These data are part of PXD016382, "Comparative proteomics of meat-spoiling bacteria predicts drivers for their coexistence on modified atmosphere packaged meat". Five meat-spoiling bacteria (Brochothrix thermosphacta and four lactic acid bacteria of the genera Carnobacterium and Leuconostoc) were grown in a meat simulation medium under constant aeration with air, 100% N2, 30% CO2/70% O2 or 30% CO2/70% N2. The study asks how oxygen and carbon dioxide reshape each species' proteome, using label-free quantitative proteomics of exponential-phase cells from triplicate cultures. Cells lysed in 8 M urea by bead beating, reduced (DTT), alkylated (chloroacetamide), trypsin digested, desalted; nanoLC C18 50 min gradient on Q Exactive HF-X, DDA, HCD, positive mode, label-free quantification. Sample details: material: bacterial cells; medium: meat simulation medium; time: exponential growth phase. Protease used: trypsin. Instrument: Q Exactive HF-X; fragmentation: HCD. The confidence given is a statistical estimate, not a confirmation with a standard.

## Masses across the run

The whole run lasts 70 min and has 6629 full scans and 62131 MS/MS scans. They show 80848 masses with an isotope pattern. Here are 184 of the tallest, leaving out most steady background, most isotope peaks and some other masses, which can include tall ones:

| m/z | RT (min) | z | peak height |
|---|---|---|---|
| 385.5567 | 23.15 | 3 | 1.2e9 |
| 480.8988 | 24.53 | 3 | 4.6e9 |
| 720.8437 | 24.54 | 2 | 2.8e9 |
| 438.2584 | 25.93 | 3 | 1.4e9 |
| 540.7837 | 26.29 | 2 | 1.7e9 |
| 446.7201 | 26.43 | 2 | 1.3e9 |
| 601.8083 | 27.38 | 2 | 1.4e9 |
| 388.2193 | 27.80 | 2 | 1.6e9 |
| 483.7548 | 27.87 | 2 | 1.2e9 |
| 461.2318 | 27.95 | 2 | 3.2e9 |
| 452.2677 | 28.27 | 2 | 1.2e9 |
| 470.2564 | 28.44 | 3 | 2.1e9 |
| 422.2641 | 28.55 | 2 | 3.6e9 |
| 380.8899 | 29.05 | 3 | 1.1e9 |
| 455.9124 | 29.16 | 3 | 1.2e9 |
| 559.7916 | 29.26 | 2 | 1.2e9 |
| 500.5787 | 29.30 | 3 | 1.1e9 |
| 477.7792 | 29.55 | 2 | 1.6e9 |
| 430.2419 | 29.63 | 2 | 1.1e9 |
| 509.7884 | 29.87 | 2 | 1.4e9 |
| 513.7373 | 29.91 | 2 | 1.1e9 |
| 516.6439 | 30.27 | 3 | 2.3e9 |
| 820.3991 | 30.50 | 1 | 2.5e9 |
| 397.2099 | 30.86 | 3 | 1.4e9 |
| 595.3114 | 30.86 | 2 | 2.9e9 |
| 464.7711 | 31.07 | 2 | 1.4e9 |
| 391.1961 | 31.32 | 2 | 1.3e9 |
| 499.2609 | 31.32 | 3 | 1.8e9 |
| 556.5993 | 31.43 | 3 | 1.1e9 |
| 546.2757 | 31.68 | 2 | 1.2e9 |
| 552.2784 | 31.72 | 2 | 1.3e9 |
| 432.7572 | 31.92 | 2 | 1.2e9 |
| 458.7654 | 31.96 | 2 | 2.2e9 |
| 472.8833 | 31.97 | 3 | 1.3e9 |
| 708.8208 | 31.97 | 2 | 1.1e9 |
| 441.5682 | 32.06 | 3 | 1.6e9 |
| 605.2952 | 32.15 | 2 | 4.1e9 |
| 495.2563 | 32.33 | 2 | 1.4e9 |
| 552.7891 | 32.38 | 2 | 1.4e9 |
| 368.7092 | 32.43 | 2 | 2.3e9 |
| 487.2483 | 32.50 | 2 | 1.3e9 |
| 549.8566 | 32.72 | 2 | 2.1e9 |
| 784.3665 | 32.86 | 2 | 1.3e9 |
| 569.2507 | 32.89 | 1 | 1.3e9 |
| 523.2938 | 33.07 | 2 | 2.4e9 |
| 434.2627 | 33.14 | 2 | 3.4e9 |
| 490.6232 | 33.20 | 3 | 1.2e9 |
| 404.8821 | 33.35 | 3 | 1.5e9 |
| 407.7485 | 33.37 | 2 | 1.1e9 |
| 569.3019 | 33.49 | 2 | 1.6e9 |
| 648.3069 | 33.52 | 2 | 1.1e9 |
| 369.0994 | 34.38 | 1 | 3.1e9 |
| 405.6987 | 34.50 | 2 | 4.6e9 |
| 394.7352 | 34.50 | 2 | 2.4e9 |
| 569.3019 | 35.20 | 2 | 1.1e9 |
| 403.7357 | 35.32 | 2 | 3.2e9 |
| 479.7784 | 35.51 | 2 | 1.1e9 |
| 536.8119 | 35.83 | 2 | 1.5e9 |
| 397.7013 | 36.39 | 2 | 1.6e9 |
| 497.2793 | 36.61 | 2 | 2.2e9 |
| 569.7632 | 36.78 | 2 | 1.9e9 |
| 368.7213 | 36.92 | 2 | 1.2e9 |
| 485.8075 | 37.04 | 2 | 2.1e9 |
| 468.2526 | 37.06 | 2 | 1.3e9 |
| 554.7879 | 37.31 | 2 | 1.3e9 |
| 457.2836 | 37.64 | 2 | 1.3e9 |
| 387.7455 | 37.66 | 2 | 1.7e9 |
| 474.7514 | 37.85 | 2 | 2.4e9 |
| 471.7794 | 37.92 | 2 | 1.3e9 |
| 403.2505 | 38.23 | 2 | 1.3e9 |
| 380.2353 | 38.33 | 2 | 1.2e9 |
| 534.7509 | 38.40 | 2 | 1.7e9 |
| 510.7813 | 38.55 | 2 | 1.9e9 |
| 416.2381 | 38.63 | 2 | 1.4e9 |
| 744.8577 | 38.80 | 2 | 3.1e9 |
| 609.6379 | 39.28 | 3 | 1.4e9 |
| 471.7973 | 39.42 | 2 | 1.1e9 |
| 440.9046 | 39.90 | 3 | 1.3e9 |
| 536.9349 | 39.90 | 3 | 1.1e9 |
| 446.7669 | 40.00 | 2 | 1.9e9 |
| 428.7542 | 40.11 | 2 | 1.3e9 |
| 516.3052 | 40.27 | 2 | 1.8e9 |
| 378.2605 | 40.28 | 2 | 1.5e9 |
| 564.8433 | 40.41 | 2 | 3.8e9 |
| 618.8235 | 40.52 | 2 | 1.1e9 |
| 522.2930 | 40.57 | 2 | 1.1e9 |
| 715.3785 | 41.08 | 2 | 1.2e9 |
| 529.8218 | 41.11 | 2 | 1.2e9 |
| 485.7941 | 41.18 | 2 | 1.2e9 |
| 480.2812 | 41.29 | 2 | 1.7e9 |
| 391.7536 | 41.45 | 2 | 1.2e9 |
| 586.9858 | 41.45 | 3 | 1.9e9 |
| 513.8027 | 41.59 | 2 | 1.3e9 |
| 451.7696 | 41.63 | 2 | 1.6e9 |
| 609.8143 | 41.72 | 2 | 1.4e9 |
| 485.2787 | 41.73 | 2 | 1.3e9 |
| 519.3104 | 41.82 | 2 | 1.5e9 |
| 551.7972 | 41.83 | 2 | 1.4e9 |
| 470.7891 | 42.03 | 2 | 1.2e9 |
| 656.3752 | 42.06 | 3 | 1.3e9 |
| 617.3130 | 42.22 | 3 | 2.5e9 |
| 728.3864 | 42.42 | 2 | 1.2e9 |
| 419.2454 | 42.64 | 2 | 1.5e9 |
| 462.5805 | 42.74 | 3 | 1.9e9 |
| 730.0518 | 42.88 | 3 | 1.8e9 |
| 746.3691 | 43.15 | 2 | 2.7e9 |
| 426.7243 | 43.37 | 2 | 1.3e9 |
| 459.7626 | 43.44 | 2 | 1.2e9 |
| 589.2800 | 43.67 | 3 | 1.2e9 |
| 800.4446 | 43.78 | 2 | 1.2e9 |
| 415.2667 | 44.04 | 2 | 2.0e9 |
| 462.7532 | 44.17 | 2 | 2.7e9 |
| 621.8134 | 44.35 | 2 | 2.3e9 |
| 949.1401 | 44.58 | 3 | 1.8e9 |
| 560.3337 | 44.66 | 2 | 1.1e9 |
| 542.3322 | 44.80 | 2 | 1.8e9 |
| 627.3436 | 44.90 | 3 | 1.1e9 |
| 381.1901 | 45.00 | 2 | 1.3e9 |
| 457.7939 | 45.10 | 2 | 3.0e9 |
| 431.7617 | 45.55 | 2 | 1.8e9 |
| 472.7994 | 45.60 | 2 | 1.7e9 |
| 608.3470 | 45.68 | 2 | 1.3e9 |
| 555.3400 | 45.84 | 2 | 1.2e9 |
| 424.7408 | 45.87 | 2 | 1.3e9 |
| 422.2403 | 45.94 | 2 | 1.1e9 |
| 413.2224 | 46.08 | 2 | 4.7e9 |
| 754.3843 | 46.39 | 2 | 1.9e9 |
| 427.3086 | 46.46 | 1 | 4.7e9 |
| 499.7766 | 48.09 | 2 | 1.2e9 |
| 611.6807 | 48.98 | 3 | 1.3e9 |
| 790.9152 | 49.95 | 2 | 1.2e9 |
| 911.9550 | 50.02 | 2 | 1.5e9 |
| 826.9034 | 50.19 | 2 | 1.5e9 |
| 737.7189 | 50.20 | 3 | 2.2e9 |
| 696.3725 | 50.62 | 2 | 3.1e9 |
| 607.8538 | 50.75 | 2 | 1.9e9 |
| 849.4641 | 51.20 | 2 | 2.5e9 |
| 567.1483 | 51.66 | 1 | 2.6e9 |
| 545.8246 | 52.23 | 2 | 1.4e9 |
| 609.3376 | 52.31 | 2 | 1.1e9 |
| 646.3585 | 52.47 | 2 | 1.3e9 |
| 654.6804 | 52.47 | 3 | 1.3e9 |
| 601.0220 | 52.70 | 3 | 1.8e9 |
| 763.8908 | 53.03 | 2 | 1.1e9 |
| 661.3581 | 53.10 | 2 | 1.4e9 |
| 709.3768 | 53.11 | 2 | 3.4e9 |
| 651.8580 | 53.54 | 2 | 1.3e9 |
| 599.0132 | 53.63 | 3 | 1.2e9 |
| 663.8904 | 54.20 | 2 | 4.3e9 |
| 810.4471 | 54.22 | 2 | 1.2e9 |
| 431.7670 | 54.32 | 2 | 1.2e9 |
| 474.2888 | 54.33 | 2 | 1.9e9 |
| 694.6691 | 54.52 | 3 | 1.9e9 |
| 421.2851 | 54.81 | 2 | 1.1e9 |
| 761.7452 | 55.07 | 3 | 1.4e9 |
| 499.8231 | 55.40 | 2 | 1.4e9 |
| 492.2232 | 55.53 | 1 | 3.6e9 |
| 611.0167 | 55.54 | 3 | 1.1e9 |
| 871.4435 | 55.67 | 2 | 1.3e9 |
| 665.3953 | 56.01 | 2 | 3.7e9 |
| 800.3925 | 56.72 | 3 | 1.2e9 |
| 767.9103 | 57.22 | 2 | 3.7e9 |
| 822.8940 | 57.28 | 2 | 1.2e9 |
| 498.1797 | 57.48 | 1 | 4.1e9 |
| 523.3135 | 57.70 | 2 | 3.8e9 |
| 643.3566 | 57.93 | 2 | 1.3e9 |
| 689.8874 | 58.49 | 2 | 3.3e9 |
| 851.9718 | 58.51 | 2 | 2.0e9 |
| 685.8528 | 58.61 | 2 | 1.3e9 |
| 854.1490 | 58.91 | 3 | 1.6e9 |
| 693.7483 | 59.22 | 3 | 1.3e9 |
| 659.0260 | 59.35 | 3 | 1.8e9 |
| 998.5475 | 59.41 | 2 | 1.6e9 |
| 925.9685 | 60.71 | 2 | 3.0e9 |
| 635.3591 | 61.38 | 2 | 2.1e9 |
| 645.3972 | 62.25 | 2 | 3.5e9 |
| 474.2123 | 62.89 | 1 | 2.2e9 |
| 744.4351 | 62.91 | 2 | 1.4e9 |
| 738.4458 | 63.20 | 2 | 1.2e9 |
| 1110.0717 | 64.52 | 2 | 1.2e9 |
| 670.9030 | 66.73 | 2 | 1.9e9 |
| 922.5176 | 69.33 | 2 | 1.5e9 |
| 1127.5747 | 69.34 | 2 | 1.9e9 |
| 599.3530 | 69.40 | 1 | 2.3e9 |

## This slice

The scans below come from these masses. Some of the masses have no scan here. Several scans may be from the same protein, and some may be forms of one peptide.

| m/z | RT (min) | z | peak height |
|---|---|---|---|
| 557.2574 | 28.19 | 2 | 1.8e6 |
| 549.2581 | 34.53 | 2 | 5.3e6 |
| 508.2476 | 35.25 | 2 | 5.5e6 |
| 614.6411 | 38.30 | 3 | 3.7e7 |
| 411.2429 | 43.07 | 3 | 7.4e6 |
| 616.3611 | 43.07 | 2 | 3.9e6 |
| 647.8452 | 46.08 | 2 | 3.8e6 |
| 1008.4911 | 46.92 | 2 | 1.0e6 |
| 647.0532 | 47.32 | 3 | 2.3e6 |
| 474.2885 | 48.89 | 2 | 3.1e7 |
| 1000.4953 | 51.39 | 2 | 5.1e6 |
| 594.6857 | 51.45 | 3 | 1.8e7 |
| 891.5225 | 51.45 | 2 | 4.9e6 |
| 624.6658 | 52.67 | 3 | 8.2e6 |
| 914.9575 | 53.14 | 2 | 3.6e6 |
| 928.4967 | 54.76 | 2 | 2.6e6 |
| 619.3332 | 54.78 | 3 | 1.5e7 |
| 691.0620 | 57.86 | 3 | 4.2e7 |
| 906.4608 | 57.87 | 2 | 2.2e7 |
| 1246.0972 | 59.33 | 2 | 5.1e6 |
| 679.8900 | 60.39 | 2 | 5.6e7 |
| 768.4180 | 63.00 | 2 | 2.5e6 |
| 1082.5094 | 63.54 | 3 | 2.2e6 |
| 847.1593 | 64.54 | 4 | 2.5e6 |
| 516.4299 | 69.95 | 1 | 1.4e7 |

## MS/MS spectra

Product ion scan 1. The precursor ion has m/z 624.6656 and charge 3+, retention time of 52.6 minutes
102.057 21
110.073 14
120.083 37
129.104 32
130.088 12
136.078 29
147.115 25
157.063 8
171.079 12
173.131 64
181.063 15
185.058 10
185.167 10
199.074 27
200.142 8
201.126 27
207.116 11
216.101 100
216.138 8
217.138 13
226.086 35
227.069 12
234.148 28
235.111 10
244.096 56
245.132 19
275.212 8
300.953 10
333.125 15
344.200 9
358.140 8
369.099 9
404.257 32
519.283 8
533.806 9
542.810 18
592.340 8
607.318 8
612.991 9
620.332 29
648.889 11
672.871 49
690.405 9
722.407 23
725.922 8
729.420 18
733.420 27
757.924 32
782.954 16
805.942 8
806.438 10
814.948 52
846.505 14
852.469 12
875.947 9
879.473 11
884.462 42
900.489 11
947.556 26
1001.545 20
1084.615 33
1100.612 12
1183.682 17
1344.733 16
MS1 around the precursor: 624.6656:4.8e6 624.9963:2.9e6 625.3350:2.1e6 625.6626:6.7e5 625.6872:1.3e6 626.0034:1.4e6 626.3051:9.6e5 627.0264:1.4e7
Annotation: 102.057 immonium E, 110.073 immonium H, 129.104 y1-H2O, 130.088 y1-NH3, 147.115 y1, 173.131 internal LS-CO, 201.126 internal LS, 216.101 a2, 216.138 y2-H2O, 226.086 b2-H2O, 227.069 b2-NH3, 234.148 y2, 244.096 b2, 333.125 internal NAM[Oxidation], 358.140 b3, 404.257 y4, 519.283 y5, 533.806 y10-H2O²⁺, 542.810 y10²⁺, 592.340 y11²⁺, 620.332 y6, 648.889 y12²⁺, 690.405 y13-CH4SO²⁺, 722.407 y13²⁺, 725.922 y14-CH4SO²⁺, 733.420 y7, 757.924 y14²⁺, 782.954 y15-CH4SO²⁺, 805.942 y15-H2O²⁺, 806.438 y15-NH3²⁺, 814.948 y15²⁺, 846.505 y8, 879.473 y16²⁺, 947.556 y9, 1084.615 y10, 1183.682 y11
Best match: NENAM[Oxidation]IVHTLITDGLSK (prob. 99%)
Source protein: Putative pyruvate, phosphate dikinase regulatory protein (RAK27_04905, A0AAW9K6T9)

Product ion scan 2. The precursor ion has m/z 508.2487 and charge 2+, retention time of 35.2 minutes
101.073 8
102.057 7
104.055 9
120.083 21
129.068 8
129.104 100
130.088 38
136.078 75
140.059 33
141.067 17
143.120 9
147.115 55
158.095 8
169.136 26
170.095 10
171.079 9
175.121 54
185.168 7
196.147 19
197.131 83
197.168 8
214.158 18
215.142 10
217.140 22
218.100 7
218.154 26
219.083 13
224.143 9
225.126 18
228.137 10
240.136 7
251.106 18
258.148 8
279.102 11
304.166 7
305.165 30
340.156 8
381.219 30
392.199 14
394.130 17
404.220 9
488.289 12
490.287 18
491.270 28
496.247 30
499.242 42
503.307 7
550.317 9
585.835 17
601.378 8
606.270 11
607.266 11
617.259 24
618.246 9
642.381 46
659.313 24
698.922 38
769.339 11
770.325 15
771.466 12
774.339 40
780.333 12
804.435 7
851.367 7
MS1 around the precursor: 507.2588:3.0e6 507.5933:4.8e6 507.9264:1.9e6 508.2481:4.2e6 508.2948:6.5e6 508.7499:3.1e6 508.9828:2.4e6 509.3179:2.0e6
Annotation: 101.073 a1, 129.104 y1-H2O, 130.088 y1-NH3, 136.078 immonium Y, 147.115 y1, 214.158 a2, 218.154 y2, 224.143 b2-H2O, 225.126 b2-NH3, 340.156 b3-NH3, 381.219 y3, 394.130 internal DYD, 496.247 y4, 499.242 precursor-H2O²⁺, 617.259 b5-H2O, 618.246 b5-NH3, 659.313 y5, 774.339 y6, 780.333 b6-H2O, 851.367 b7-H2O
Best match: QLDYDYAK (prob. 99%)
Source protein: 3-oxoacyl-ACP reductase (RAK27_14920, A0AAW9JWG1)

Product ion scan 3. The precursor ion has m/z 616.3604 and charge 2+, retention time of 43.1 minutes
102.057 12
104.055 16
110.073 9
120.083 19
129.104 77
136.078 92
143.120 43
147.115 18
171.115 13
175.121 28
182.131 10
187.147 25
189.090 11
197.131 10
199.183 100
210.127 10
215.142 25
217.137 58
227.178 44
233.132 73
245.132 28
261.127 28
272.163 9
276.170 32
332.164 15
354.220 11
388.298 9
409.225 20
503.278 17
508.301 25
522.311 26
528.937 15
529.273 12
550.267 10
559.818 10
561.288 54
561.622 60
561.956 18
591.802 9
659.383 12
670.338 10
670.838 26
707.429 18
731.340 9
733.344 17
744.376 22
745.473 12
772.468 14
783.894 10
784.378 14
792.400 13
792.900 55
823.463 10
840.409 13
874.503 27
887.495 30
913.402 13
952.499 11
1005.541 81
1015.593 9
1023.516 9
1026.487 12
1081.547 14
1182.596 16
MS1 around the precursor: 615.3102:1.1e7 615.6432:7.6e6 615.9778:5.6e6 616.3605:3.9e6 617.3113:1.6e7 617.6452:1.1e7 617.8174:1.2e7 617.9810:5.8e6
Annotation: 102.057 immonium E, 104.055 immonium M, 129.104 y1-H2O, 147.115 y1, 199.183 a2, 227.178 b2, 388.298 y3, 503.278 y8²⁺, 559.818 y9²⁺, 874.503 y7, 1005.541 y8
Best match: LIMEEVELKK (prob. 99%)
Source protein: DUF1846 domain-containing protein (RAK27_14905, A0AAW9JT05)
Apparently also in the isolation window: SEKDLEEIIR (2+, m/z 616.34): 175.121 y1, 659.383 y5, 772.468 y6, 887.495 y7, 1015.593 y8

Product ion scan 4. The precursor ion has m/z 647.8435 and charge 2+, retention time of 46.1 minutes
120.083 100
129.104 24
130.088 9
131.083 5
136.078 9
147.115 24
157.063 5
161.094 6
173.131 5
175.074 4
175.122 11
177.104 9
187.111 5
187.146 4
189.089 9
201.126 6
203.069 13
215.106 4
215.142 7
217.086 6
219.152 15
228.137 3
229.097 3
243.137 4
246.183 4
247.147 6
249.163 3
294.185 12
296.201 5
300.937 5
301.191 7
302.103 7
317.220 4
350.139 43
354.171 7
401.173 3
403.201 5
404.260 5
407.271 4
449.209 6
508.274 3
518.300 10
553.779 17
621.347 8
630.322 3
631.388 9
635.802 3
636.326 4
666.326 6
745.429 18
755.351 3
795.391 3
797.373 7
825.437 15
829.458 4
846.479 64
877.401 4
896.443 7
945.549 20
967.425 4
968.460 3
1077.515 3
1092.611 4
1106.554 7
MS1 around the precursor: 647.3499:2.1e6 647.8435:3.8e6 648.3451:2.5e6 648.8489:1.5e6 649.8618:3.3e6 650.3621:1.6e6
Annotation: nothing assigned
Best match: unknown

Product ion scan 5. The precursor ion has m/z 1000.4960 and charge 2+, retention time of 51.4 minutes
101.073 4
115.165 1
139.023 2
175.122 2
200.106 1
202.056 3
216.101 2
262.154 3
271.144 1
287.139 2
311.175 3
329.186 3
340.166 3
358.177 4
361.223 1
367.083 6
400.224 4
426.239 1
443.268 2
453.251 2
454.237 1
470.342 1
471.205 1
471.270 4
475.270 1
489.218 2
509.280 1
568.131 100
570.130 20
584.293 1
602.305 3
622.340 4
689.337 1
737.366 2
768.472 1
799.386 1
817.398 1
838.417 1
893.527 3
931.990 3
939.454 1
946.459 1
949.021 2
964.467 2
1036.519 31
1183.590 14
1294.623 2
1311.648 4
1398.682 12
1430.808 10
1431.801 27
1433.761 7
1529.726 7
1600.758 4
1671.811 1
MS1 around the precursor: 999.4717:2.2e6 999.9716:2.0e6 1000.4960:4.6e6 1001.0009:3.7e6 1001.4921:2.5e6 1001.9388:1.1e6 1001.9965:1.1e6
Annotation: 101.073 immonium Q, 175.122 y1, 262.154 y2, 271.144 internal QAA, 287.139 internal SQA, 311.175 b3-H2O, 329.186 b3, 358.177 internal SQAA, 361.223 y3, 400.224 b4, 453.251 b5-H2O, 454.237 b5-NH3, 475.270 y4, 584.293 b6-H2O, 602.305 b6, 622.340 y5, 689.337 b7, 737.366 y6, 799.386 b8-H2O, 817.398 b8, 838.417 y7, 946.459 b9-H2O, 964.467 b9, 1036.519 y9, 1183.590 y10, 1294.623 y11-NH3, 1311.648 y11, 1398.682 y12, 1529.726 y13, 1600.758 y14, 1671.811 y15
Best match: LSQAAMSQFPTTDFNVSR (prob. 99%)
Source protein: Putative pyruvate, phosphate dikinase regulatory protein (RAK27_04905, A0AAW9K6T9)

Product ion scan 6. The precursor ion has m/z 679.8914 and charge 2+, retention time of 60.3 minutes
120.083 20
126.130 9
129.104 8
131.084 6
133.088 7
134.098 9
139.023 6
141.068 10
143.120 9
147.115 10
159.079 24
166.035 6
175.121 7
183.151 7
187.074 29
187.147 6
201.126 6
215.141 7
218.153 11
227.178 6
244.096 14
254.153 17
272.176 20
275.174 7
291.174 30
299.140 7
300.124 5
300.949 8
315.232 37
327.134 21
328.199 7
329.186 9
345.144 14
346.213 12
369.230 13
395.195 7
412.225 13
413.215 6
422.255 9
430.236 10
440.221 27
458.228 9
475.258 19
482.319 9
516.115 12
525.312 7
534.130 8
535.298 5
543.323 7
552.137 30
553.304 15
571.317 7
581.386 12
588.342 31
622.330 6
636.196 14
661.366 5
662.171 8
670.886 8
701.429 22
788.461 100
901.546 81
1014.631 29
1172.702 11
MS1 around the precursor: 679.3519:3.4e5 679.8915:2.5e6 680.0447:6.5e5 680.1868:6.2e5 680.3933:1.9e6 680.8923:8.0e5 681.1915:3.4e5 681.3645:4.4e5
Annotation: 129.104 y1-H2O, 147.115 y1, 159.079 a2, 187.074 b2, 187.147 internal TL-CO, 201.126 y2-NH3, 215.141 internal TL, 218.153 y2, 227.178 internal LL, 244.096 b3, 327.134 b4-H2O, 329.186 y3-NH3, 345.144 b4, 346.213 y3, 430.236 a5, 440.221 b5-H2O, 458.228 b5, 475.258 y4, 543.323 a6, 553.304 b6-H2O, 571.317 b6, 588.342 y5, 670.886 precursor-H2O²⁺, 701.429 y6, 788.461 y7, 901.546 y8, 1014.631 y9, 1172.702 y11
Best match: GEGTLLSILEQAK (prob. 99%)
Source protein: Putative pyruvate, phosphate dikinase regulatory protein (RAK27_04905, A0AAW9K6T9)

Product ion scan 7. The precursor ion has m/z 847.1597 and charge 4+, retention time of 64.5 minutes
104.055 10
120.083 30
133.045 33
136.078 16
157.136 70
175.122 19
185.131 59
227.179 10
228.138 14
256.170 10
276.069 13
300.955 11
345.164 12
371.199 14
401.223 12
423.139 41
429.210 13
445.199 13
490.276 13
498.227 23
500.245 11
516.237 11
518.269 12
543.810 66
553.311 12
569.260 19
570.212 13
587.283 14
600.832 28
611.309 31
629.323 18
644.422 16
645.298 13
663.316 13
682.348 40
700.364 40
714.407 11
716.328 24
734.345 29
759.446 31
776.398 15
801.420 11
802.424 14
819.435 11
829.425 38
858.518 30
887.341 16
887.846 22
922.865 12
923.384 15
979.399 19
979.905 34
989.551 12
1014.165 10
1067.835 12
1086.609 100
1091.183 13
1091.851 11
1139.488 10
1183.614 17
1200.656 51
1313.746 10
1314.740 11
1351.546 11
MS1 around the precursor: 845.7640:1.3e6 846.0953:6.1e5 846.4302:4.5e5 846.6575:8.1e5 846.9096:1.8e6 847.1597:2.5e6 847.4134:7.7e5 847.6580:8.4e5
Annotation: 104.055 immonium M, 120.083 immonium F, 133.045 immonium C(cam), 157.136 a2, 175.122 y1, 185.131 b2, 227.179 internal LL, 228.138 internal NL, 276.069 internal C[Carbamidomethyl]D, 345.164 b3, 423.139 internal C[Carbamidomethyl]DF, 543.810 y9²⁺, 570.212 internal FC[Carbamidomethyl]FD, 600.832 y10²⁺, 644.422 y5, 759.446 y6, 858.518 y7, 979.399 b15²⁺, 979.905 b15²⁺ isotope, 989.551 y8, 1086.609 y9, 1200.656 y10, 1313.746 y11, 1314.740 y11 isotope
Best match: IAC[Carbamidomethyl]DFC[Carbamidomethyl]QEHNLFC[Carbamidomethyl]FDLLNPMVDEIVKR via the M+2 peak (prob. 85%); IAC[Carbamidomethyl]DFC[Carbamidomethyl]QEHN[Deamidated]LFC[Carbamidomethyl]FDLLNPMVDEIVKR via the M+1 peak (prob. 5%)
The extra dalton could be deamidation or an isotope peak.
Source protein: Putative pyruvate, phosphate dikinase regulatory protein (RAK27_04905, A0AAW9K6T9)

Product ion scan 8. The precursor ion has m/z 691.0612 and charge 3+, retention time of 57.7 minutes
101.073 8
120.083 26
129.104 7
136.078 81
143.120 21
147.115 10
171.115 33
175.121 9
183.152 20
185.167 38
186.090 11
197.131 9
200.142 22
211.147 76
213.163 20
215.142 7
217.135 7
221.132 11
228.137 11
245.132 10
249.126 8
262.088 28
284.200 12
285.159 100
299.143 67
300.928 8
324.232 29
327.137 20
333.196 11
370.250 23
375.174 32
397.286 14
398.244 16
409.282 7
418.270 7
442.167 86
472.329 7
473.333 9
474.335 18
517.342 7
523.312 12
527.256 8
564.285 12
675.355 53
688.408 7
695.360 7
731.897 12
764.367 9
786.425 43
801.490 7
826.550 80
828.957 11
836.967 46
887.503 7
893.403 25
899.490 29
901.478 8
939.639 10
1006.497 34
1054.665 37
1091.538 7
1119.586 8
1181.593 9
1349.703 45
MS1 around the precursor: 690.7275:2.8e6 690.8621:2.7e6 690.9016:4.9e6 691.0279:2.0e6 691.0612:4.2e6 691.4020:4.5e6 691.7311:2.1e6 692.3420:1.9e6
Annotation: 101.073 immonium Q, 129.104 y1-H2O, 143.120 a2, 147.115 y1, 171.115 b2, 285.159 b3, 324.232 internal LPL, 333.196 y2, 370.250 a4, 398.244 b4, 564.285 internal PESHI, 675.355 y11²⁺, 731.897 y12²⁺, 786.425 y6, 801.490 b8-NH3, 836.967 y14²⁺, 1349.703 y11
Best match: VANLPLIPESHIPDQLWK via the M+1 peak (prob. 99%)
Source protein: Putative pyruvate, phosphate dikinase regulatory protein (RAK27_04905, A0AAW9K6T9)

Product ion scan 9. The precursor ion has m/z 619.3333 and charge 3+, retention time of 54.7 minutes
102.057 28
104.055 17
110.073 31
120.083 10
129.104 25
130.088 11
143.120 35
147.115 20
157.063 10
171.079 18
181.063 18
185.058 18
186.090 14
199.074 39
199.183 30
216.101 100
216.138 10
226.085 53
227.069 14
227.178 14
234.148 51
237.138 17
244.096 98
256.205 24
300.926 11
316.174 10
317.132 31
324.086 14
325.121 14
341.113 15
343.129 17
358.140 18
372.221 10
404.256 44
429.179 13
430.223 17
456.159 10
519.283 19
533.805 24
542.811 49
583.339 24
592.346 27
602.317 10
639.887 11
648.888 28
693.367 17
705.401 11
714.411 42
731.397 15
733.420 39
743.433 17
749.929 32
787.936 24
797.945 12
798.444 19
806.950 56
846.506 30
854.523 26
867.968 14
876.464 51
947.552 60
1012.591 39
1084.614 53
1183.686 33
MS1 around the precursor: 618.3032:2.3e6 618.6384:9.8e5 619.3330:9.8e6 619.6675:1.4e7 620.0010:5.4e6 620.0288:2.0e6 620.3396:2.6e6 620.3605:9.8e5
Against scan 1, this peptide measures about 16.00 Da lighter. Shared peaks include scan 1's y7, y8, y9, y10, y10²⁺, y11, y11²⁺ and y12²⁺. Moved by the same mass, divided by the ion's charge: scan 1's y13²⁺ to 714.411, y14²⁺ to 749.929, y15²⁺ to 806.950.
Annotation: 102.057 immonium E, 104.055 immonium M, 110.073 immonium H, 129.104 y1-H2O, 130.088 y1-NH3, 147.115 y1, 186.090 internal NA, 199.183 internal LI-CO, 216.101 a2, 216.138 y2-H2O, 226.085 b2-H2O, 227.069 b2-NH3, 227.178 internal LI, 234.148 y2, 237.138 internal VH, 244.096 b2, 316.174 internal AMI, 317.132 internal NAM, 341.113 b3-NH3, 358.140 b3, 404.256 y4, 429.179 b4, 519.283 y5, 533.805 y10-H2O²⁺, 542.811 y10²⁺, 583.339 y11-H2O²⁺, 592.346 y11²⁺, 602.317 y6-H2O, 639.887 y12-H2O²⁺, 648.888 y12²⁺, 705.401 y13-H2O²⁺, 714.411 y13²⁺, 733.420 y7, 749.929 y14²⁺, 797.945 y15-H2O²⁺, 798.444 y15-NH3²⁺, 806.950 y15²⁺, 846.506 y8, 947.552 y9, 1084.614 y10, 1183.686 y11
Best match: NENAMIVHTLITDGLSK (prob. 99%)
Source protein: Putative pyruvate, phosphate dikinase regulatory protein (RAK27_04905, A0AAW9K6T9)

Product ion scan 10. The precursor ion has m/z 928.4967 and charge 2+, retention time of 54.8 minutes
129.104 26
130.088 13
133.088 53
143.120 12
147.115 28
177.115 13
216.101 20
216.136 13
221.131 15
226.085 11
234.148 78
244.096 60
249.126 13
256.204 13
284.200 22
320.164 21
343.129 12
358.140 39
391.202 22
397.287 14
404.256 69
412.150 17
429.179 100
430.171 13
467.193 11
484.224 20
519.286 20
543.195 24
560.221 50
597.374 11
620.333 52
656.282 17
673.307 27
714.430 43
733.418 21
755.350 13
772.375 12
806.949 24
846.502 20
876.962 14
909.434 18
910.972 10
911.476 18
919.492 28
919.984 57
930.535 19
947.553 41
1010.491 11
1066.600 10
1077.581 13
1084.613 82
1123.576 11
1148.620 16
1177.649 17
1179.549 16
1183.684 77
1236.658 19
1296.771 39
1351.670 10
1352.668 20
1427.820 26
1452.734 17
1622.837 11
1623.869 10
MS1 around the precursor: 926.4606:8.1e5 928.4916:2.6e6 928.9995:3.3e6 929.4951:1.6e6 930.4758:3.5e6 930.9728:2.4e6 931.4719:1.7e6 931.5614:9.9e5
The same neutral mass as scan 9, in a different charge state and at about the same time. Shared peaks include that scan's y4, y5, y7, y8, y9, y10, y11 and y15²⁺.
Annotation: 129.104 y1-H2O, 130.088 y1-NH3, 147.115 y1, 216.101 a2, 216.136 y2-H2O, 226.085 b2-H2O, 234.148 y2, 244.096 b2, 358.140 b3, 404.256 y4, 412.150 b4-NH3, 429.179 b4, 519.286 y5, 543.195 b5-NH3, 560.221 b5, 620.333 y6, 656.282 b6-NH3, 673.307 b6, 733.418 y7, 755.350 b7-NH3, 772.375 b7, 806.949 y15²⁺, 846.502 y8, 909.434 b8, 919.492 precursor-H2O²⁺, 919.984 precursor-NH3²⁺, 947.553 y9, 1010.491 b9, 1066.600 y10-H2O, 1084.613 y10, 1123.576 b10, 1183.684 y11, 1236.658 b11, 1296.771 y12, 1427.820 y13, 1452.734 b13, 1622.837 b15
Best match: NENAMIVHTLITDGLSK (prob. 99%)
Source protein: Putative pyruvate, phosphate dikinase regulatory protein (RAK27_04905, A0AAW9K6T9)

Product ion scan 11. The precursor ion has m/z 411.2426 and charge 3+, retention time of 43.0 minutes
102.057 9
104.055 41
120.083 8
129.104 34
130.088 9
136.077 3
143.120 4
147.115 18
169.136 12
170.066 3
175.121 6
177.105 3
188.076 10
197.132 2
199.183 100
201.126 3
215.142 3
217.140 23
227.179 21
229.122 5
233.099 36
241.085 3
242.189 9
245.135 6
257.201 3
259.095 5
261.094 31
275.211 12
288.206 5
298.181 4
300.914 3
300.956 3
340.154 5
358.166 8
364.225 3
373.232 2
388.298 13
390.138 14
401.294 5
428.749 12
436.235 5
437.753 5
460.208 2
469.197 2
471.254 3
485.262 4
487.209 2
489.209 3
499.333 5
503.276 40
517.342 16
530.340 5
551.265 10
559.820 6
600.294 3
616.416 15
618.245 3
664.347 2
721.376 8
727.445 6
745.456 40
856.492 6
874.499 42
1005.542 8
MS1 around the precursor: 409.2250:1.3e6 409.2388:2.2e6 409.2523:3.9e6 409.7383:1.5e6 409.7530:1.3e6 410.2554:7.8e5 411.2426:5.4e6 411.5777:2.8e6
Same neutral mass as scan 3, in a different charge state and at about the same time. Recurring here: that scan's b2, y1, y3, y7, y8, y8²⁺ and y9²⁺.
Annotation: 102.057 immonium E, 104.055 immonium M, 129.104 y1-H2O, 130.088 y1-NH3, 147.115 y1, 199.183 a2, 201.126 internal EV-CO, 217.140 internal IM-CO, 227.179 b2, 229.122 internal EV, 233.099 internal ME-CO, 241.085 internal EE-H2O, 242.189 internal LK, 245.135 internal IM, 257.201 y2-H2O, 259.095 internal EE, 261.094 internal ME, 275.211 y2, 340.154 internal EEV-H2O, 358.166 internal EEV, 364.225 y6-H2O²⁺, 373.232 y6²⁺, 388.298 y3, 390.138 internal MEE, 428.749 y7-H2O²⁺, 437.753 y7²⁺, 471.254 internal EVEL, 487.209 internal EEVE, 489.209 internal MEEV, 499.333 y4-H2O, 503.276 y8²⁺, 517.342 y4, 559.820 y9²⁺, 616.416 y5, 727.445 y6-H2O, 745.456 y6, 856.492 y7-H2O, 874.499 y7, 1005.542 y8
Best match: LIMEEVELKK (prob. 99%)
Source protein: DUF1846 domain-containing protein (RAK27_14905, A0AAW9JT05)

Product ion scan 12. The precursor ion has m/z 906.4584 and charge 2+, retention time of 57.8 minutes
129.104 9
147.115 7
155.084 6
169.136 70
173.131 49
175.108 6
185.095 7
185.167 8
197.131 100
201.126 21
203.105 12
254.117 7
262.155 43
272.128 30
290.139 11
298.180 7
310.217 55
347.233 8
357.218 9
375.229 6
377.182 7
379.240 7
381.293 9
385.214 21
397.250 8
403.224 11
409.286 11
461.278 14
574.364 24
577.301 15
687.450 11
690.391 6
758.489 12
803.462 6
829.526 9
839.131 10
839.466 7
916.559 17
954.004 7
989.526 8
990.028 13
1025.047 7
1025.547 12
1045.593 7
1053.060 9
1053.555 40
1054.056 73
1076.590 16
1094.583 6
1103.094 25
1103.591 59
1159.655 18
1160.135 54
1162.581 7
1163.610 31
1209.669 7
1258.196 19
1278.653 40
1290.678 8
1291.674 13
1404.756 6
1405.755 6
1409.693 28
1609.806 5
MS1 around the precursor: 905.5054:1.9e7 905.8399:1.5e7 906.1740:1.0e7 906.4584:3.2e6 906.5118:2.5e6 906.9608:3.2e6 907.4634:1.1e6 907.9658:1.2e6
Annotation: 129.104 y1-H2O, 147.115 y1, 175.108 a2, 185.095 b2-H2O, 203.105 b2, 272.128 b3-H2O, 290.139 b3, 347.233 y3, 375.229 a4, 385.214 b4-H2O, 403.224 b4, 461.278 y4, 574.364 y5, 687.450 y6, 758.489 y7, 829.526 y8, 916.559 y9, 1076.590 y10, 1278.653 y12, 1409.693 y13, 1609.806 y15
Best match: TTSLMDSC[Carbamidomethyl]SAAILNSLK (prob. 99%)
Source protein: DUF1846 domain-containing protein (RAK27_14905, A0AAW9JT05)

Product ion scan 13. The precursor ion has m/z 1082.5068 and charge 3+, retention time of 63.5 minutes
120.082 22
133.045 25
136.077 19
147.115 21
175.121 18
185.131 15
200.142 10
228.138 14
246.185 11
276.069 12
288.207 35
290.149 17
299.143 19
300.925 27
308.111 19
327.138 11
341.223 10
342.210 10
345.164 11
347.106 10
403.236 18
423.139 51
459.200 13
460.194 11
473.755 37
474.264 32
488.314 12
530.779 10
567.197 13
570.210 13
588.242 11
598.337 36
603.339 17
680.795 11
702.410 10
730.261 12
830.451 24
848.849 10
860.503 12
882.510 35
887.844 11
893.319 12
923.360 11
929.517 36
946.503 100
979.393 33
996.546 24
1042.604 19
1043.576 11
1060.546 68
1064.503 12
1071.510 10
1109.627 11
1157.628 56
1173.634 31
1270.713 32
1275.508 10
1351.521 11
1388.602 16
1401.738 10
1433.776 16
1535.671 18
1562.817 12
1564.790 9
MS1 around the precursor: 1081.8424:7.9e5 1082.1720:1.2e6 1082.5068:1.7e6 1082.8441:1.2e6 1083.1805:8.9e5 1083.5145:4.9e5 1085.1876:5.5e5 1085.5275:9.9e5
Annotation: 120.082 immonium F, 133.045 immonium C(cam), 147.115 y1, 185.131 b2, 246.185 y2, 341.223 internal LLN, 345.164 b3, 347.106 internal AC[Carbamidomethyl]D, 423.139 internal C[Carbamidomethyl]DF, 459.200 internal PM[Oxidation]VD, 460.194 b4, 473.755 y8²⁺, 488.314 y4, 530.779 y9²⁺, 570.210 internal FC[Carbamidomethyl]FD, 588.242 internal PM[Oxidation]VDE, 603.339 y5, 702.410 y6, 882.510 y8-CH4SO, 946.503 y8, 979.393 b15²⁺, 996.546 y9-CH4SO, 1060.546 y9, 1109.627 y10-CH4SO, 1173.634 y10, 1275.508 b10, 1388.602 b11, 1401.738 y12, 1535.671 b12
Best match: IAC[Carbamidomethyl]DFC[Carbamidomethyl]QEHNLFC[Carbamidomethyl]FDLLNPM[Oxidation]VDEIVK via the M+2 peak (prob. 98%)
Source protein: Putative pyruvate, phosphate dikinase regulatory protein (RAK27_04905, A0AAW9K6T9)

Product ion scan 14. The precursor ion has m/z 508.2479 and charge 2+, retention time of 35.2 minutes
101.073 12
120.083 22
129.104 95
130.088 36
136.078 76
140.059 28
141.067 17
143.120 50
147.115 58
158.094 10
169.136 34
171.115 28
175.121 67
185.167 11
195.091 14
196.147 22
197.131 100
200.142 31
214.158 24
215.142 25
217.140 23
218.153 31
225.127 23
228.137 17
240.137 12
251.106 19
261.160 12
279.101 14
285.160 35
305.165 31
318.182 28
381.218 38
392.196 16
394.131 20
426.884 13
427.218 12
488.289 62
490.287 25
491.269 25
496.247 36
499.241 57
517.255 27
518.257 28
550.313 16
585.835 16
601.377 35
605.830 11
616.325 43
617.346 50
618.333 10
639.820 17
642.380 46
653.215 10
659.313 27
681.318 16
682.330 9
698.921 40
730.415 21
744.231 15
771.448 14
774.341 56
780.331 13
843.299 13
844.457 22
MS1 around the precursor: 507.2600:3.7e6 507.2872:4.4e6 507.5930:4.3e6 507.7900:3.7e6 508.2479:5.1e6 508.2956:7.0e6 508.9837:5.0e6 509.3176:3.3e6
The same precursor as scan 2 and at about the same time. Shared peaks include that scan's y1, y2, y3, y4, y5 and y6.
Annotation: 101.073 a1, 129.104 y1-H2O, 130.088 y1-NH3, 136.078 immonium Y, 147.115 y1, 200.142 y2-H2O, 214.158 a2, 218.153 y2, 225.127 b2-NH3, 381.218 y3, 394.131 internal DYD, 496.247 y4, 499.241 precursor-H2O²⁺, 659.313 y5, 774.341 y6, 780.331 b6-H2O
Best match: QLDYDYAK (prob. 99%)
Source protein: 3-oxoacyl-ACP reductase (RAK27_14920, A0AAW9JWG1)

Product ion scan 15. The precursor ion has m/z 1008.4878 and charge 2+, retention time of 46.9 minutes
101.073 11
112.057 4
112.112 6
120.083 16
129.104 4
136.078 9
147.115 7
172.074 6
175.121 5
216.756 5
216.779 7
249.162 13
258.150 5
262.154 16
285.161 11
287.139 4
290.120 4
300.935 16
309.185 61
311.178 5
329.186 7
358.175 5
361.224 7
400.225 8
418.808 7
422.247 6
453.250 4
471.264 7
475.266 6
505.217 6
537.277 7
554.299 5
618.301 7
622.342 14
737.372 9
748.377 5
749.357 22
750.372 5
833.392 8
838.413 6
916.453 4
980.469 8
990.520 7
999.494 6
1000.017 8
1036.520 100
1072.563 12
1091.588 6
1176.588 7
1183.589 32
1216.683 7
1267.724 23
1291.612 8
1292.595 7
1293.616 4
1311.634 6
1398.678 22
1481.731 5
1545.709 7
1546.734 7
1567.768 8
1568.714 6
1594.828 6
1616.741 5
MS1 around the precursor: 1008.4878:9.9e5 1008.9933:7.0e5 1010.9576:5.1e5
Compared with scan 5, this peptide measures about 15.98 Da heavier. The peaks in common include scan 5's y4, y5, y6, y7, y9, y10, y11 and y12. Moved by the same mass: scan 5's b6 to 618.301, b8 to 833.392, b9 to 980.469, y13 to 1545.709, y14 to 1616.741.
Annotation: 101.073 immonium Q, 120.083 immonium F, 175.121 y1, 262.154 y2, 287.139 internal SQA, 290.120 internal AAM[Oxidation], 311.178 b3-H2O, 329.186 b3, 358.175 internal SQAA, 361.224 y3, 400.225 b4, 453.250 b5-H2O, 471.264 b5, 475.266 y4, 554.299 b6-CH4SO, 618.301 b6, 622.342 y5, 737.372 y6, 833.392 b8, 838.413 y7, 980.469 b9, 999.494 precursor-H2O²⁺, 1036.520 y9, 1183.589 y10, 1293.616 y11-H2O, 1311.634 y11, 1398.678 y12, 1545.709 y13, 1616.741 y14
Best match: LSQAAM[Oxidation]SQFPTTDFNVSR (prob. 99%)
Source protein: Putative pyruvate, phosphate dikinase regulatory protein (RAK27_04905, A0AAW9K6T9)

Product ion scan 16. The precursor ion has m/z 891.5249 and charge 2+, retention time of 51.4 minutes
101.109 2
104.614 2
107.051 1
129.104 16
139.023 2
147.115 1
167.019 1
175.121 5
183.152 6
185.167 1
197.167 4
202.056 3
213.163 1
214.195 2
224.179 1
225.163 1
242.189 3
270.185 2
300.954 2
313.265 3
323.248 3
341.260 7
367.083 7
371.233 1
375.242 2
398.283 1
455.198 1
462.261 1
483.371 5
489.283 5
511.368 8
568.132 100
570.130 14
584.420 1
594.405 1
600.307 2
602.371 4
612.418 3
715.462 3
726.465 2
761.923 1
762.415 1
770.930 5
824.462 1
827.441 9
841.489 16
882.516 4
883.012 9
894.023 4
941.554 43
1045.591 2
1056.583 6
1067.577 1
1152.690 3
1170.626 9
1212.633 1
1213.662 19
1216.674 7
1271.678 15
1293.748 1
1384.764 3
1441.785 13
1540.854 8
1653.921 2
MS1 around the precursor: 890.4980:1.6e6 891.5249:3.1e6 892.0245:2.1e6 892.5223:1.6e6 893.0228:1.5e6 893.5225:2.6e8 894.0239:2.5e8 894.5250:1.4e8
Annotation: 101.109 a1, 175.121 y1, 185.167 internal IV-CO, 213.163 internal IV, 214.195 a2, 224.179 b2-H2O, 225.163 b2-NH3, 242.189 b2, 270.185 internal IVG, 313.265 a3, 323.248 b3-H2O, 341.260 b3, 371.233 internal VGLT, 375.242 y3, 398.283 b4, 483.371 a5, 489.283 y4, 511.368 b5, 584.420 a6, 594.405 b6-H2O, 602.371 y5, 612.418 b6, 715.462 y6, 726.465 b7, 761.923 y14-H2O²⁺, 762.415 y14-NH3²⁺, 770.930 y14²⁺, 824.462 b8-NH3, 841.489 b8, 882.516 precursor-H2O²⁺, 883.012 precursor-NH3²⁺, 941.554 y8, 1056.583 y9, 1170.626 y10, 1271.678 y11, 1293.748 b12, 1384.764 y12, 1441.785 y13, 1540.854 y14
Best match: KIVGLTNDPELLNSIR (prob. 99%)
Source protein: Putative pyruvate, phosphate dikinase regulatory protein (RAK27_04905, A0AAW9K6T9)

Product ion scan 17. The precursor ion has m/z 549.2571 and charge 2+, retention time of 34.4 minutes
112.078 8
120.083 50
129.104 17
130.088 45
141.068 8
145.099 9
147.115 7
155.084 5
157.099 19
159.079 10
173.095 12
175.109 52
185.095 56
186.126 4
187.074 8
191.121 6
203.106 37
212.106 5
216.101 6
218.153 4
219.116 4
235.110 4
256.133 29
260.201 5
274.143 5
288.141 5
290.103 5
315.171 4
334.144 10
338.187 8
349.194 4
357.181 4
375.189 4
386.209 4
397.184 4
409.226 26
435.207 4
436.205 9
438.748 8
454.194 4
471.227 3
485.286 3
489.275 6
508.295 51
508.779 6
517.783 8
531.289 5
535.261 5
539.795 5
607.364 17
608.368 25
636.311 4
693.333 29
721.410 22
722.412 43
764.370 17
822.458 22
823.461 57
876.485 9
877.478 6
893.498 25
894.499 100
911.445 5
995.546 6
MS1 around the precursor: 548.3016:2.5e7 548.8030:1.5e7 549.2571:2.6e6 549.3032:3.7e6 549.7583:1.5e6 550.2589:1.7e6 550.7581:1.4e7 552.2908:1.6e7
Annotation: 120.083 immonium F, 129.104 y1-H2O, 130.088 y1-NH3, 147.115 y1, 159.079 a2, 187.074 b2, 218.153 y2, 334.144 b3, 349.194 y3, 535.261 y5, 636.311 y6, 693.333 y7, 764.370 y8, 911.445 y9
Best match: ADFAGTGEMAK (prob. 99%)
Source protein: 3-oxoacyl-ACP reductase (RAK27_14920, A0AAW9JWG1)
Apparently also in the isolation window: TTATNVVAYR (2+, m/z 548.30): 203.106 b2, 274.143 b3, 338.187 y2, 409.226 y3, 508.295 y4, 607.364 y5, 721.410 y6, 822.458 y7, 893.498 y8

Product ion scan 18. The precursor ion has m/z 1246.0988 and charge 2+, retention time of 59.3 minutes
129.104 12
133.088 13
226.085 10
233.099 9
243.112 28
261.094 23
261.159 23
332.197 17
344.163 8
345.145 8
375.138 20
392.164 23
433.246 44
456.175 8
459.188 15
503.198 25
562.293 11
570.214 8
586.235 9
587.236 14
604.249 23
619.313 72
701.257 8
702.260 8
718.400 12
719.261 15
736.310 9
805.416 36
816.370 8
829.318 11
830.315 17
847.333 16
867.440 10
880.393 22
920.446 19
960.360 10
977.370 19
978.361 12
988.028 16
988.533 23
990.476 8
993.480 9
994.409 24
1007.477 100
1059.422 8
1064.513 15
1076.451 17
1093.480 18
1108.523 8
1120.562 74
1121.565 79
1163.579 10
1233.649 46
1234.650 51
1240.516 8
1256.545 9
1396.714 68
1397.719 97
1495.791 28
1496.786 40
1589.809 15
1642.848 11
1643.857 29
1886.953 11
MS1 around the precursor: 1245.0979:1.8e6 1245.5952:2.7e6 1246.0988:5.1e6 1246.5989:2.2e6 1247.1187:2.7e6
Annotation: 129.104 y1-H2O, 233.099 a2, 243.112 internal NQ, 261.094 b2, 261.159 y2, 332.197 y3, 344.163 internal NQT, 345.145 internal QTD, 375.138 b3, 433.246 y4, 459.188 internal NQTD, 503.198 b4, 562.293 y5, 586.235 b5-H2O, 587.236 b5-H2O isotope, 604.249 b5, 619.313 y6, 805.416 y8, 829.318 b7-H2O, 830.315 b7-NH3, 847.333 b7, 920.446 y9, 994.409 b8, 1007.477 y10, 1076.451 b9-NH3, 1093.480 b9, 1120.562 y11, 1121.565 y11 isotope, 1233.649 y12, 1234.650 y12 isotope, 1256.545 b10, 1396.714 y13, 1397.719 y13 isotope, 1495.791 y14, 1496.786 y14 isotope, 1642.848 y15, 1643.857 y15 isotope
Best match: MENQTDQFVYIISDSVGETANK via the M+2 peak (prob. 99%)
Source protein: Putative pyruvate, phosphate dikinase regulatory protein (RAK27_04905, A0AAW9K6T9)

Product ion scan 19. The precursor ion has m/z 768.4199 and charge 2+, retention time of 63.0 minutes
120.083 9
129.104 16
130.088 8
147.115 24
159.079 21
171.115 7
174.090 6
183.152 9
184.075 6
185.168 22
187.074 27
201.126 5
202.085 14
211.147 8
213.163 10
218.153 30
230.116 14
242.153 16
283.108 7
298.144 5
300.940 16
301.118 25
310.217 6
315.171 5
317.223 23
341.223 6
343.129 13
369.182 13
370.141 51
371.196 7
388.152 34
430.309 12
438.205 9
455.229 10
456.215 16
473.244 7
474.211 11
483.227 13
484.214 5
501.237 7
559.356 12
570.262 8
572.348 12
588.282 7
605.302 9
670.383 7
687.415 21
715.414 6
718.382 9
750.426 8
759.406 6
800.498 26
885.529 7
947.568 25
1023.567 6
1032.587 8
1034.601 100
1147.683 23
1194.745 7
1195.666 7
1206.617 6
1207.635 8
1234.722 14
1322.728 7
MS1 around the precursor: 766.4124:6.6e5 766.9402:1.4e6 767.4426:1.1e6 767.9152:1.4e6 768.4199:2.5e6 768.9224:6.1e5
Annotation: 120.083 immonium F, 129.104 y1-H2O, 130.088 y1-NH3, 147.115 y1, 159.079 a2, 171.115 internal VA, 185.168 internal IV-CO, 187.074 b2, 201.126 y2-NH3, 213.163 internal IV, 218.153 y2, 242.153 internal LQ, 317.223 y3, 371.196 internal LQE, 430.309 y4, 484.214 b5-H2O, 559.356 y5, 670.383 y6-NH3, 687.415 y6, 759.406 precursor-H2O²⁺, 800.498 y7, 947.568 y8, 1034.601 y9, 1147.683 y10, 1234.722 y11
Best match: DADSLSFLQEIVAK (prob. 90%)
Source protein: DNA alkylation repair protein (RAK27_09790, A0AAW9K6R6)

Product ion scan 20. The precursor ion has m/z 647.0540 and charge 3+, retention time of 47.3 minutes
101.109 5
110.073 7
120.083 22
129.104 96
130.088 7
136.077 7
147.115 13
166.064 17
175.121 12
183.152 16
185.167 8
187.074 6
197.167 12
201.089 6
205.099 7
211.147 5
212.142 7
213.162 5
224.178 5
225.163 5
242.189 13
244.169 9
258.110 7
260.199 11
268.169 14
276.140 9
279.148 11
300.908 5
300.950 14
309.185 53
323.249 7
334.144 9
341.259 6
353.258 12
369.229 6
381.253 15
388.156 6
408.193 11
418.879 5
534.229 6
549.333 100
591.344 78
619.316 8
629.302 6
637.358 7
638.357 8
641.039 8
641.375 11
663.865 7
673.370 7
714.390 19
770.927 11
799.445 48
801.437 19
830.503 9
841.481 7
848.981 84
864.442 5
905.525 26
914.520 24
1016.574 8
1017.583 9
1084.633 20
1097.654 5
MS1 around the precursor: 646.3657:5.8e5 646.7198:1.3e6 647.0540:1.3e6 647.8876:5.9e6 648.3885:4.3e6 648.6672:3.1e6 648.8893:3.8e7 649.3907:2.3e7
Annotation: 101.109 a1, 175.121 y1, 224.178 b2-H2O, 225.163 b2-NH3, 242.189 b2, 323.249 b3-H2O, 341.259 b3, 381.253 b4-NH3, 549.333 y9²⁺, 641.039 precursor-NH3³⁺, 641.375 precursor-NH3³⁺ isotope, 663.865 y11²⁺, 714.390 y12²⁺, 770.927 y13²⁺, 799.445 y14²⁺, 841.481 b8, 848.981 y15²⁺, 905.525 y16²⁺, 1097.654 y9
Best match: KIVGLTNDPELLNSIRR via the M+1 peak (prob. 99%)
Source protein: Putative pyruvate, phosphate dikinase regulatory protein (RAK27_04905, A0AAW9K6T9)

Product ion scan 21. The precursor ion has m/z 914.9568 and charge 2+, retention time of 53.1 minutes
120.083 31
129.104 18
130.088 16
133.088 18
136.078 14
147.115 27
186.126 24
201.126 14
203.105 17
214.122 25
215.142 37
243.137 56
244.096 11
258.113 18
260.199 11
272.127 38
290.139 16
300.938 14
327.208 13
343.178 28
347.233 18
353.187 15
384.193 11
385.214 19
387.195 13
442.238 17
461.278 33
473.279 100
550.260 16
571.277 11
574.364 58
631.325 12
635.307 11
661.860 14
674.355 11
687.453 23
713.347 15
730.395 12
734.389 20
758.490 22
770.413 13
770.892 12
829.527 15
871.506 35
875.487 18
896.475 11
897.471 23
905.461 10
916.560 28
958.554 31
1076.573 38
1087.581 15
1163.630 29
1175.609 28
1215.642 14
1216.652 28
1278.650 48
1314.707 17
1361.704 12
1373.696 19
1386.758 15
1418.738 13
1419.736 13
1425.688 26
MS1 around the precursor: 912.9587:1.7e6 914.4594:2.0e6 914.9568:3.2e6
Annotation: 129.104 y1-H2O, 130.088 y1-NH3, 147.115 y1, 203.105 b2, 260.199 y2, 272.127 b3-H2O, 290.139 b3, 347.233 y3, 385.214 b4-H2O, 461.278 y4, 550.260 b5, 574.364 y5, 631.325 y12-NH3²⁺, 687.453 y6, 713.347 y13²⁺, 758.490 y7, 829.527 y8, 905.461 precursor-H2O²⁺, 916.560 y9, 1076.573 y10, 1163.630 y11, 1278.650 y12, 1425.688 y13
Best match: TTSLM[Oxidation]DSC[Carbamidomethyl]SAAILNSLK via the M+1 peak (prob. 99%)
Source protein: DUF1846 domain-containing protein (RAK27_14905, A0AAW9JT05)

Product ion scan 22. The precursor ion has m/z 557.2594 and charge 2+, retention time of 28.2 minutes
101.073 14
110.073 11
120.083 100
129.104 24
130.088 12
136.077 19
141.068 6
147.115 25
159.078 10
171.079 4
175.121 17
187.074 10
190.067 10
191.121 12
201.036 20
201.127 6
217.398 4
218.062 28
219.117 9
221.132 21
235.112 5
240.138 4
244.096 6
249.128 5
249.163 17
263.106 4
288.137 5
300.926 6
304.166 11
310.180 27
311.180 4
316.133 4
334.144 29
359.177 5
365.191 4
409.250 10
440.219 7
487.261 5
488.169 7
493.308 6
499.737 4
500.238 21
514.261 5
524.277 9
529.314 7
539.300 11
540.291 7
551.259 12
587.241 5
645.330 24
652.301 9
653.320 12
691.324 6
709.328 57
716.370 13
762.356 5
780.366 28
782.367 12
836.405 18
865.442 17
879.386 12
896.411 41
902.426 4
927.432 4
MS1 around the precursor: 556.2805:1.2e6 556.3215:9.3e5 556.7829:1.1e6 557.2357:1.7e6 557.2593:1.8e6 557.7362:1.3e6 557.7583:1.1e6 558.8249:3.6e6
Against scan 17, this peptide measures about 16.00 Da heavier. Shared peaks include scan 17's b2, b3 and y1. Shifted by that mass: that scan's y3 to 365.191, y5 to 551.259, y6 to 652.301, y7 to 709.328, y8 to 780.366.
Annotation: 120.083 immonium F, 129.104 y1-H2O, 130.088 y1-NH3, 147.115 y1, 159.078 a2, 187.074 b2, 201.127 y2-NH3, 316.133 b3-H2O, 334.144 b3, 365.191 y3, 487.261 y5-CH4SO, 551.259 y5, 645.330 y7-CH4SO, 652.301 y6, 709.328 y7, 716.370 y8-CH4SO, 762.356 y8-H2O, 780.366 y8, 927.432 y9
Best match: ADFAGTGEM[Oxidation]AK (prob. 90%)
Source protein: 3-oxoacyl-ACP reductase (RAK27_14920, A0AAW9JWG1)
Apparently also in the isolation window: GC[Carbamidomethyl]NEEDVYK (2+, m/z 557.24): 218.062 b2, 310.180 y2, 409.250 y3, 524.277 y4, 653.320 y5, 782.367 y6, 896.411 y7

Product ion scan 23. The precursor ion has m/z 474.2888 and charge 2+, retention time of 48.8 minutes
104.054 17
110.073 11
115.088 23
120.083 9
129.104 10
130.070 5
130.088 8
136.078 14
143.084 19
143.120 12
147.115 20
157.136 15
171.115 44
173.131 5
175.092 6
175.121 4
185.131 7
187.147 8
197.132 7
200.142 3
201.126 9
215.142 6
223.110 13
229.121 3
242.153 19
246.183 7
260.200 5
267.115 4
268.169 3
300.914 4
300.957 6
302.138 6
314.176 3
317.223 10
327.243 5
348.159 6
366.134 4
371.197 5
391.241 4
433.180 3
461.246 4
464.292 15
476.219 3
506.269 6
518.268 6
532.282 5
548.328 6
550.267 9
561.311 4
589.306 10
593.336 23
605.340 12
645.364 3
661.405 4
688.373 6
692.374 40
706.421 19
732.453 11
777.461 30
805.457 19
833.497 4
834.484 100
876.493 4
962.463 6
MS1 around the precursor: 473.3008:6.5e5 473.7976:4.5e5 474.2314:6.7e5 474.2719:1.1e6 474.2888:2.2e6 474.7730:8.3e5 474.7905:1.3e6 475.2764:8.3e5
Annotation: 120.083 immonium F, 129.104 y1-H2O, 130.088 y1-NH3, 143.120 a2, 147.115 y1, 157.136 internal AI-CO, 171.115 b2, 185.131 internal AI, 242.153 b3, 246.183 y2, 314.176 internal AIE, 317.223 y3, 348.159 internal EFA, 371.197 internal GAIE, 461.246 internal AIEF, 464.292 y4, 593.336 y5, 706.421 y6, 777.461 y7, 834.484 y8
Best match: IGAIEFAVK (prob. 99%)
Source protein: Putative pyruvate, phosphate dikinase regulatory protein (RAK27_04905, A0AAW9K6T9)
Apparently also in the isolation window: AALSVDMLK (2+, m/z 474.27): 143.084 b2, 260.200 y2, 391.241 y3, 506.269 y4, 605.340 y5, 692.374 y6, 805.457 y7, 876.493 y8

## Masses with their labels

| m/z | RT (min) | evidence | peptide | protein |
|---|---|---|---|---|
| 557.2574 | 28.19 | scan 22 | ADFAGTGEM[Oxidation]AK | 3-oxoacyl-ACP reductase (A0AAW9JWG1) |
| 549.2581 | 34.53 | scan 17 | ADFAGTGEMAK | 3-oxoacyl-ACP reductase (A0AAW9JWG1) |
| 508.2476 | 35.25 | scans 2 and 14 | QLDYDYAK | 3-oxoacyl-ACP reductase (A0AAW9JWG1) |
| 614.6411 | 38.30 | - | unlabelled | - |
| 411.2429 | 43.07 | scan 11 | LIMEEVELKK | DUF1846 domain-containing protein (A0AAW9JT05) |
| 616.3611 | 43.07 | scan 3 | LIMEEVELKK | DUF1846 domain-containing protein (A0AAW9JT05) |
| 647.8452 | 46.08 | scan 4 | unlabelled | - |
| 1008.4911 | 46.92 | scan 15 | LSQAAM[Oxidation]SQFPTTDFNVSR | Putative pyruvate, phosphate dikinase regulatory protein (A0AAW9K6T9) |
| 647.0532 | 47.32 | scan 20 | KIVGLTNDPELLNSIRR via the M+1 peak | Putative pyruvate, phosphate dikinase regulatory protein (A0AAW9K6T9) |
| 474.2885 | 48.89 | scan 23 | IGAIEFAVK | Putative pyruvate, phosphate dikinase regulatory protein (A0AAW9K6T9) |
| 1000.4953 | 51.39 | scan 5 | LSQAAMSQFPTTDFNVSR | Putative pyruvate, phosphate dikinase regulatory protein (A0AAW9K6T9) |
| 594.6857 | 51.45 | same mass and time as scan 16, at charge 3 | KIVGLTNDPELLNSIR | Putative pyruvate, phosphate dikinase regulatory protein (A0AAW9K6T9) |
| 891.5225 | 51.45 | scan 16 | KIVGLTNDPELLNSIR | Putative pyruvate, phosphate dikinase regulatory protein (A0AAW9K6T9) |
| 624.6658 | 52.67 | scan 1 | NENAM[Oxidation]IVHTLITDGLSK | Putative pyruvate, phosphate dikinase regulatory protein (A0AAW9K6T9) |
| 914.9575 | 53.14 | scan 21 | TTSLM[Oxidation]DSC[Carbamidomethyl]SAAILNSLK via the M+1 peak | DUF1846 domain-containing protein (A0AAW9JT05) |
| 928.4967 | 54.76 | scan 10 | NENAMIVHTLITDGLSK | Putative pyruvate, phosphate dikinase regulatory protein (A0AAW9K6T9) |
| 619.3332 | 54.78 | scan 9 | NENAMIVHTLITDGLSK | Putative pyruvate, phosphate dikinase regulatory protein (A0AAW9K6T9) |
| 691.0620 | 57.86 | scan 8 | VANLPLIPESHIPDQLWK via the M+1 peak | Putative pyruvate, phosphate dikinase regulatory protein (A0AAW9K6T9) |
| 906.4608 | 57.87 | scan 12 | TTSLMDSC[Carbamidomethyl]SAAILNSLK | DUF1846 domain-containing protein (A0AAW9JT05) |
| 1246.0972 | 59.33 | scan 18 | MENQTDQFVYIISDSVGETANK via the M+2 peak | Putative pyruvate, phosphate dikinase regulatory protein (A0AAW9K6T9) |
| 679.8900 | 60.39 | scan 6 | GEGTLLSILEQAK | Putative pyruvate, phosphate dikinase regulatory protein (A0AAW9K6T9) |
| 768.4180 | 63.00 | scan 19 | DADSLSFLQEIVAK | DNA alkylation repair protein (A0AAW9K6R6) |
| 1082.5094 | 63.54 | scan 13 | IAC[Carbamidomethyl]DFC[Carbamidomethyl]QEHNLFC[Carbamidomethyl]FDLLNPM[Oxidation]VDEIVK via the M+2 peak | Putative pyruvate, phosphate dikinase regulatory protein (A0AAW9K6T9) |
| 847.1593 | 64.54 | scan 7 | IAC[Carbamidomethyl]DFC[Carbamidomethyl]QEHNLFC[Carbamidomethyl]FDLLNPMVDEIVKR via the M+2 peak | Putative pyruvate, phosphate dikinase regulatory protein (A0AAW9K6T9) |
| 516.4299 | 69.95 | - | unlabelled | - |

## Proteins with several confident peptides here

- Scans 1, 5, 6, 7, 8, 9, 10, 13, 15, 16, 18, 20 and 23: 10 peptides of Putative pyruvate, phosphate dikinase regulatory protein (RAK27_04905, A0AAW9K6T9). These scans cover residues 1-40, 46-102, 125-133, 172-189 and 194-210 of its 276 residues.
- Scans 2, 14, 17 and 22: 2 peptides of 3-oxoacyl-ACP reductase (RAK27_14920, A0AAW9JWG1). These scans cover residues 171-178 and 198-208 of its 254 residues.
- Scans 3, 11, 12 and 21: 2 peptides of DUF1846 domain-containing protein (RAK27_14905, A0AAW9JT05). These scans cover residues 330-339 and 382-398 of its 502 residues.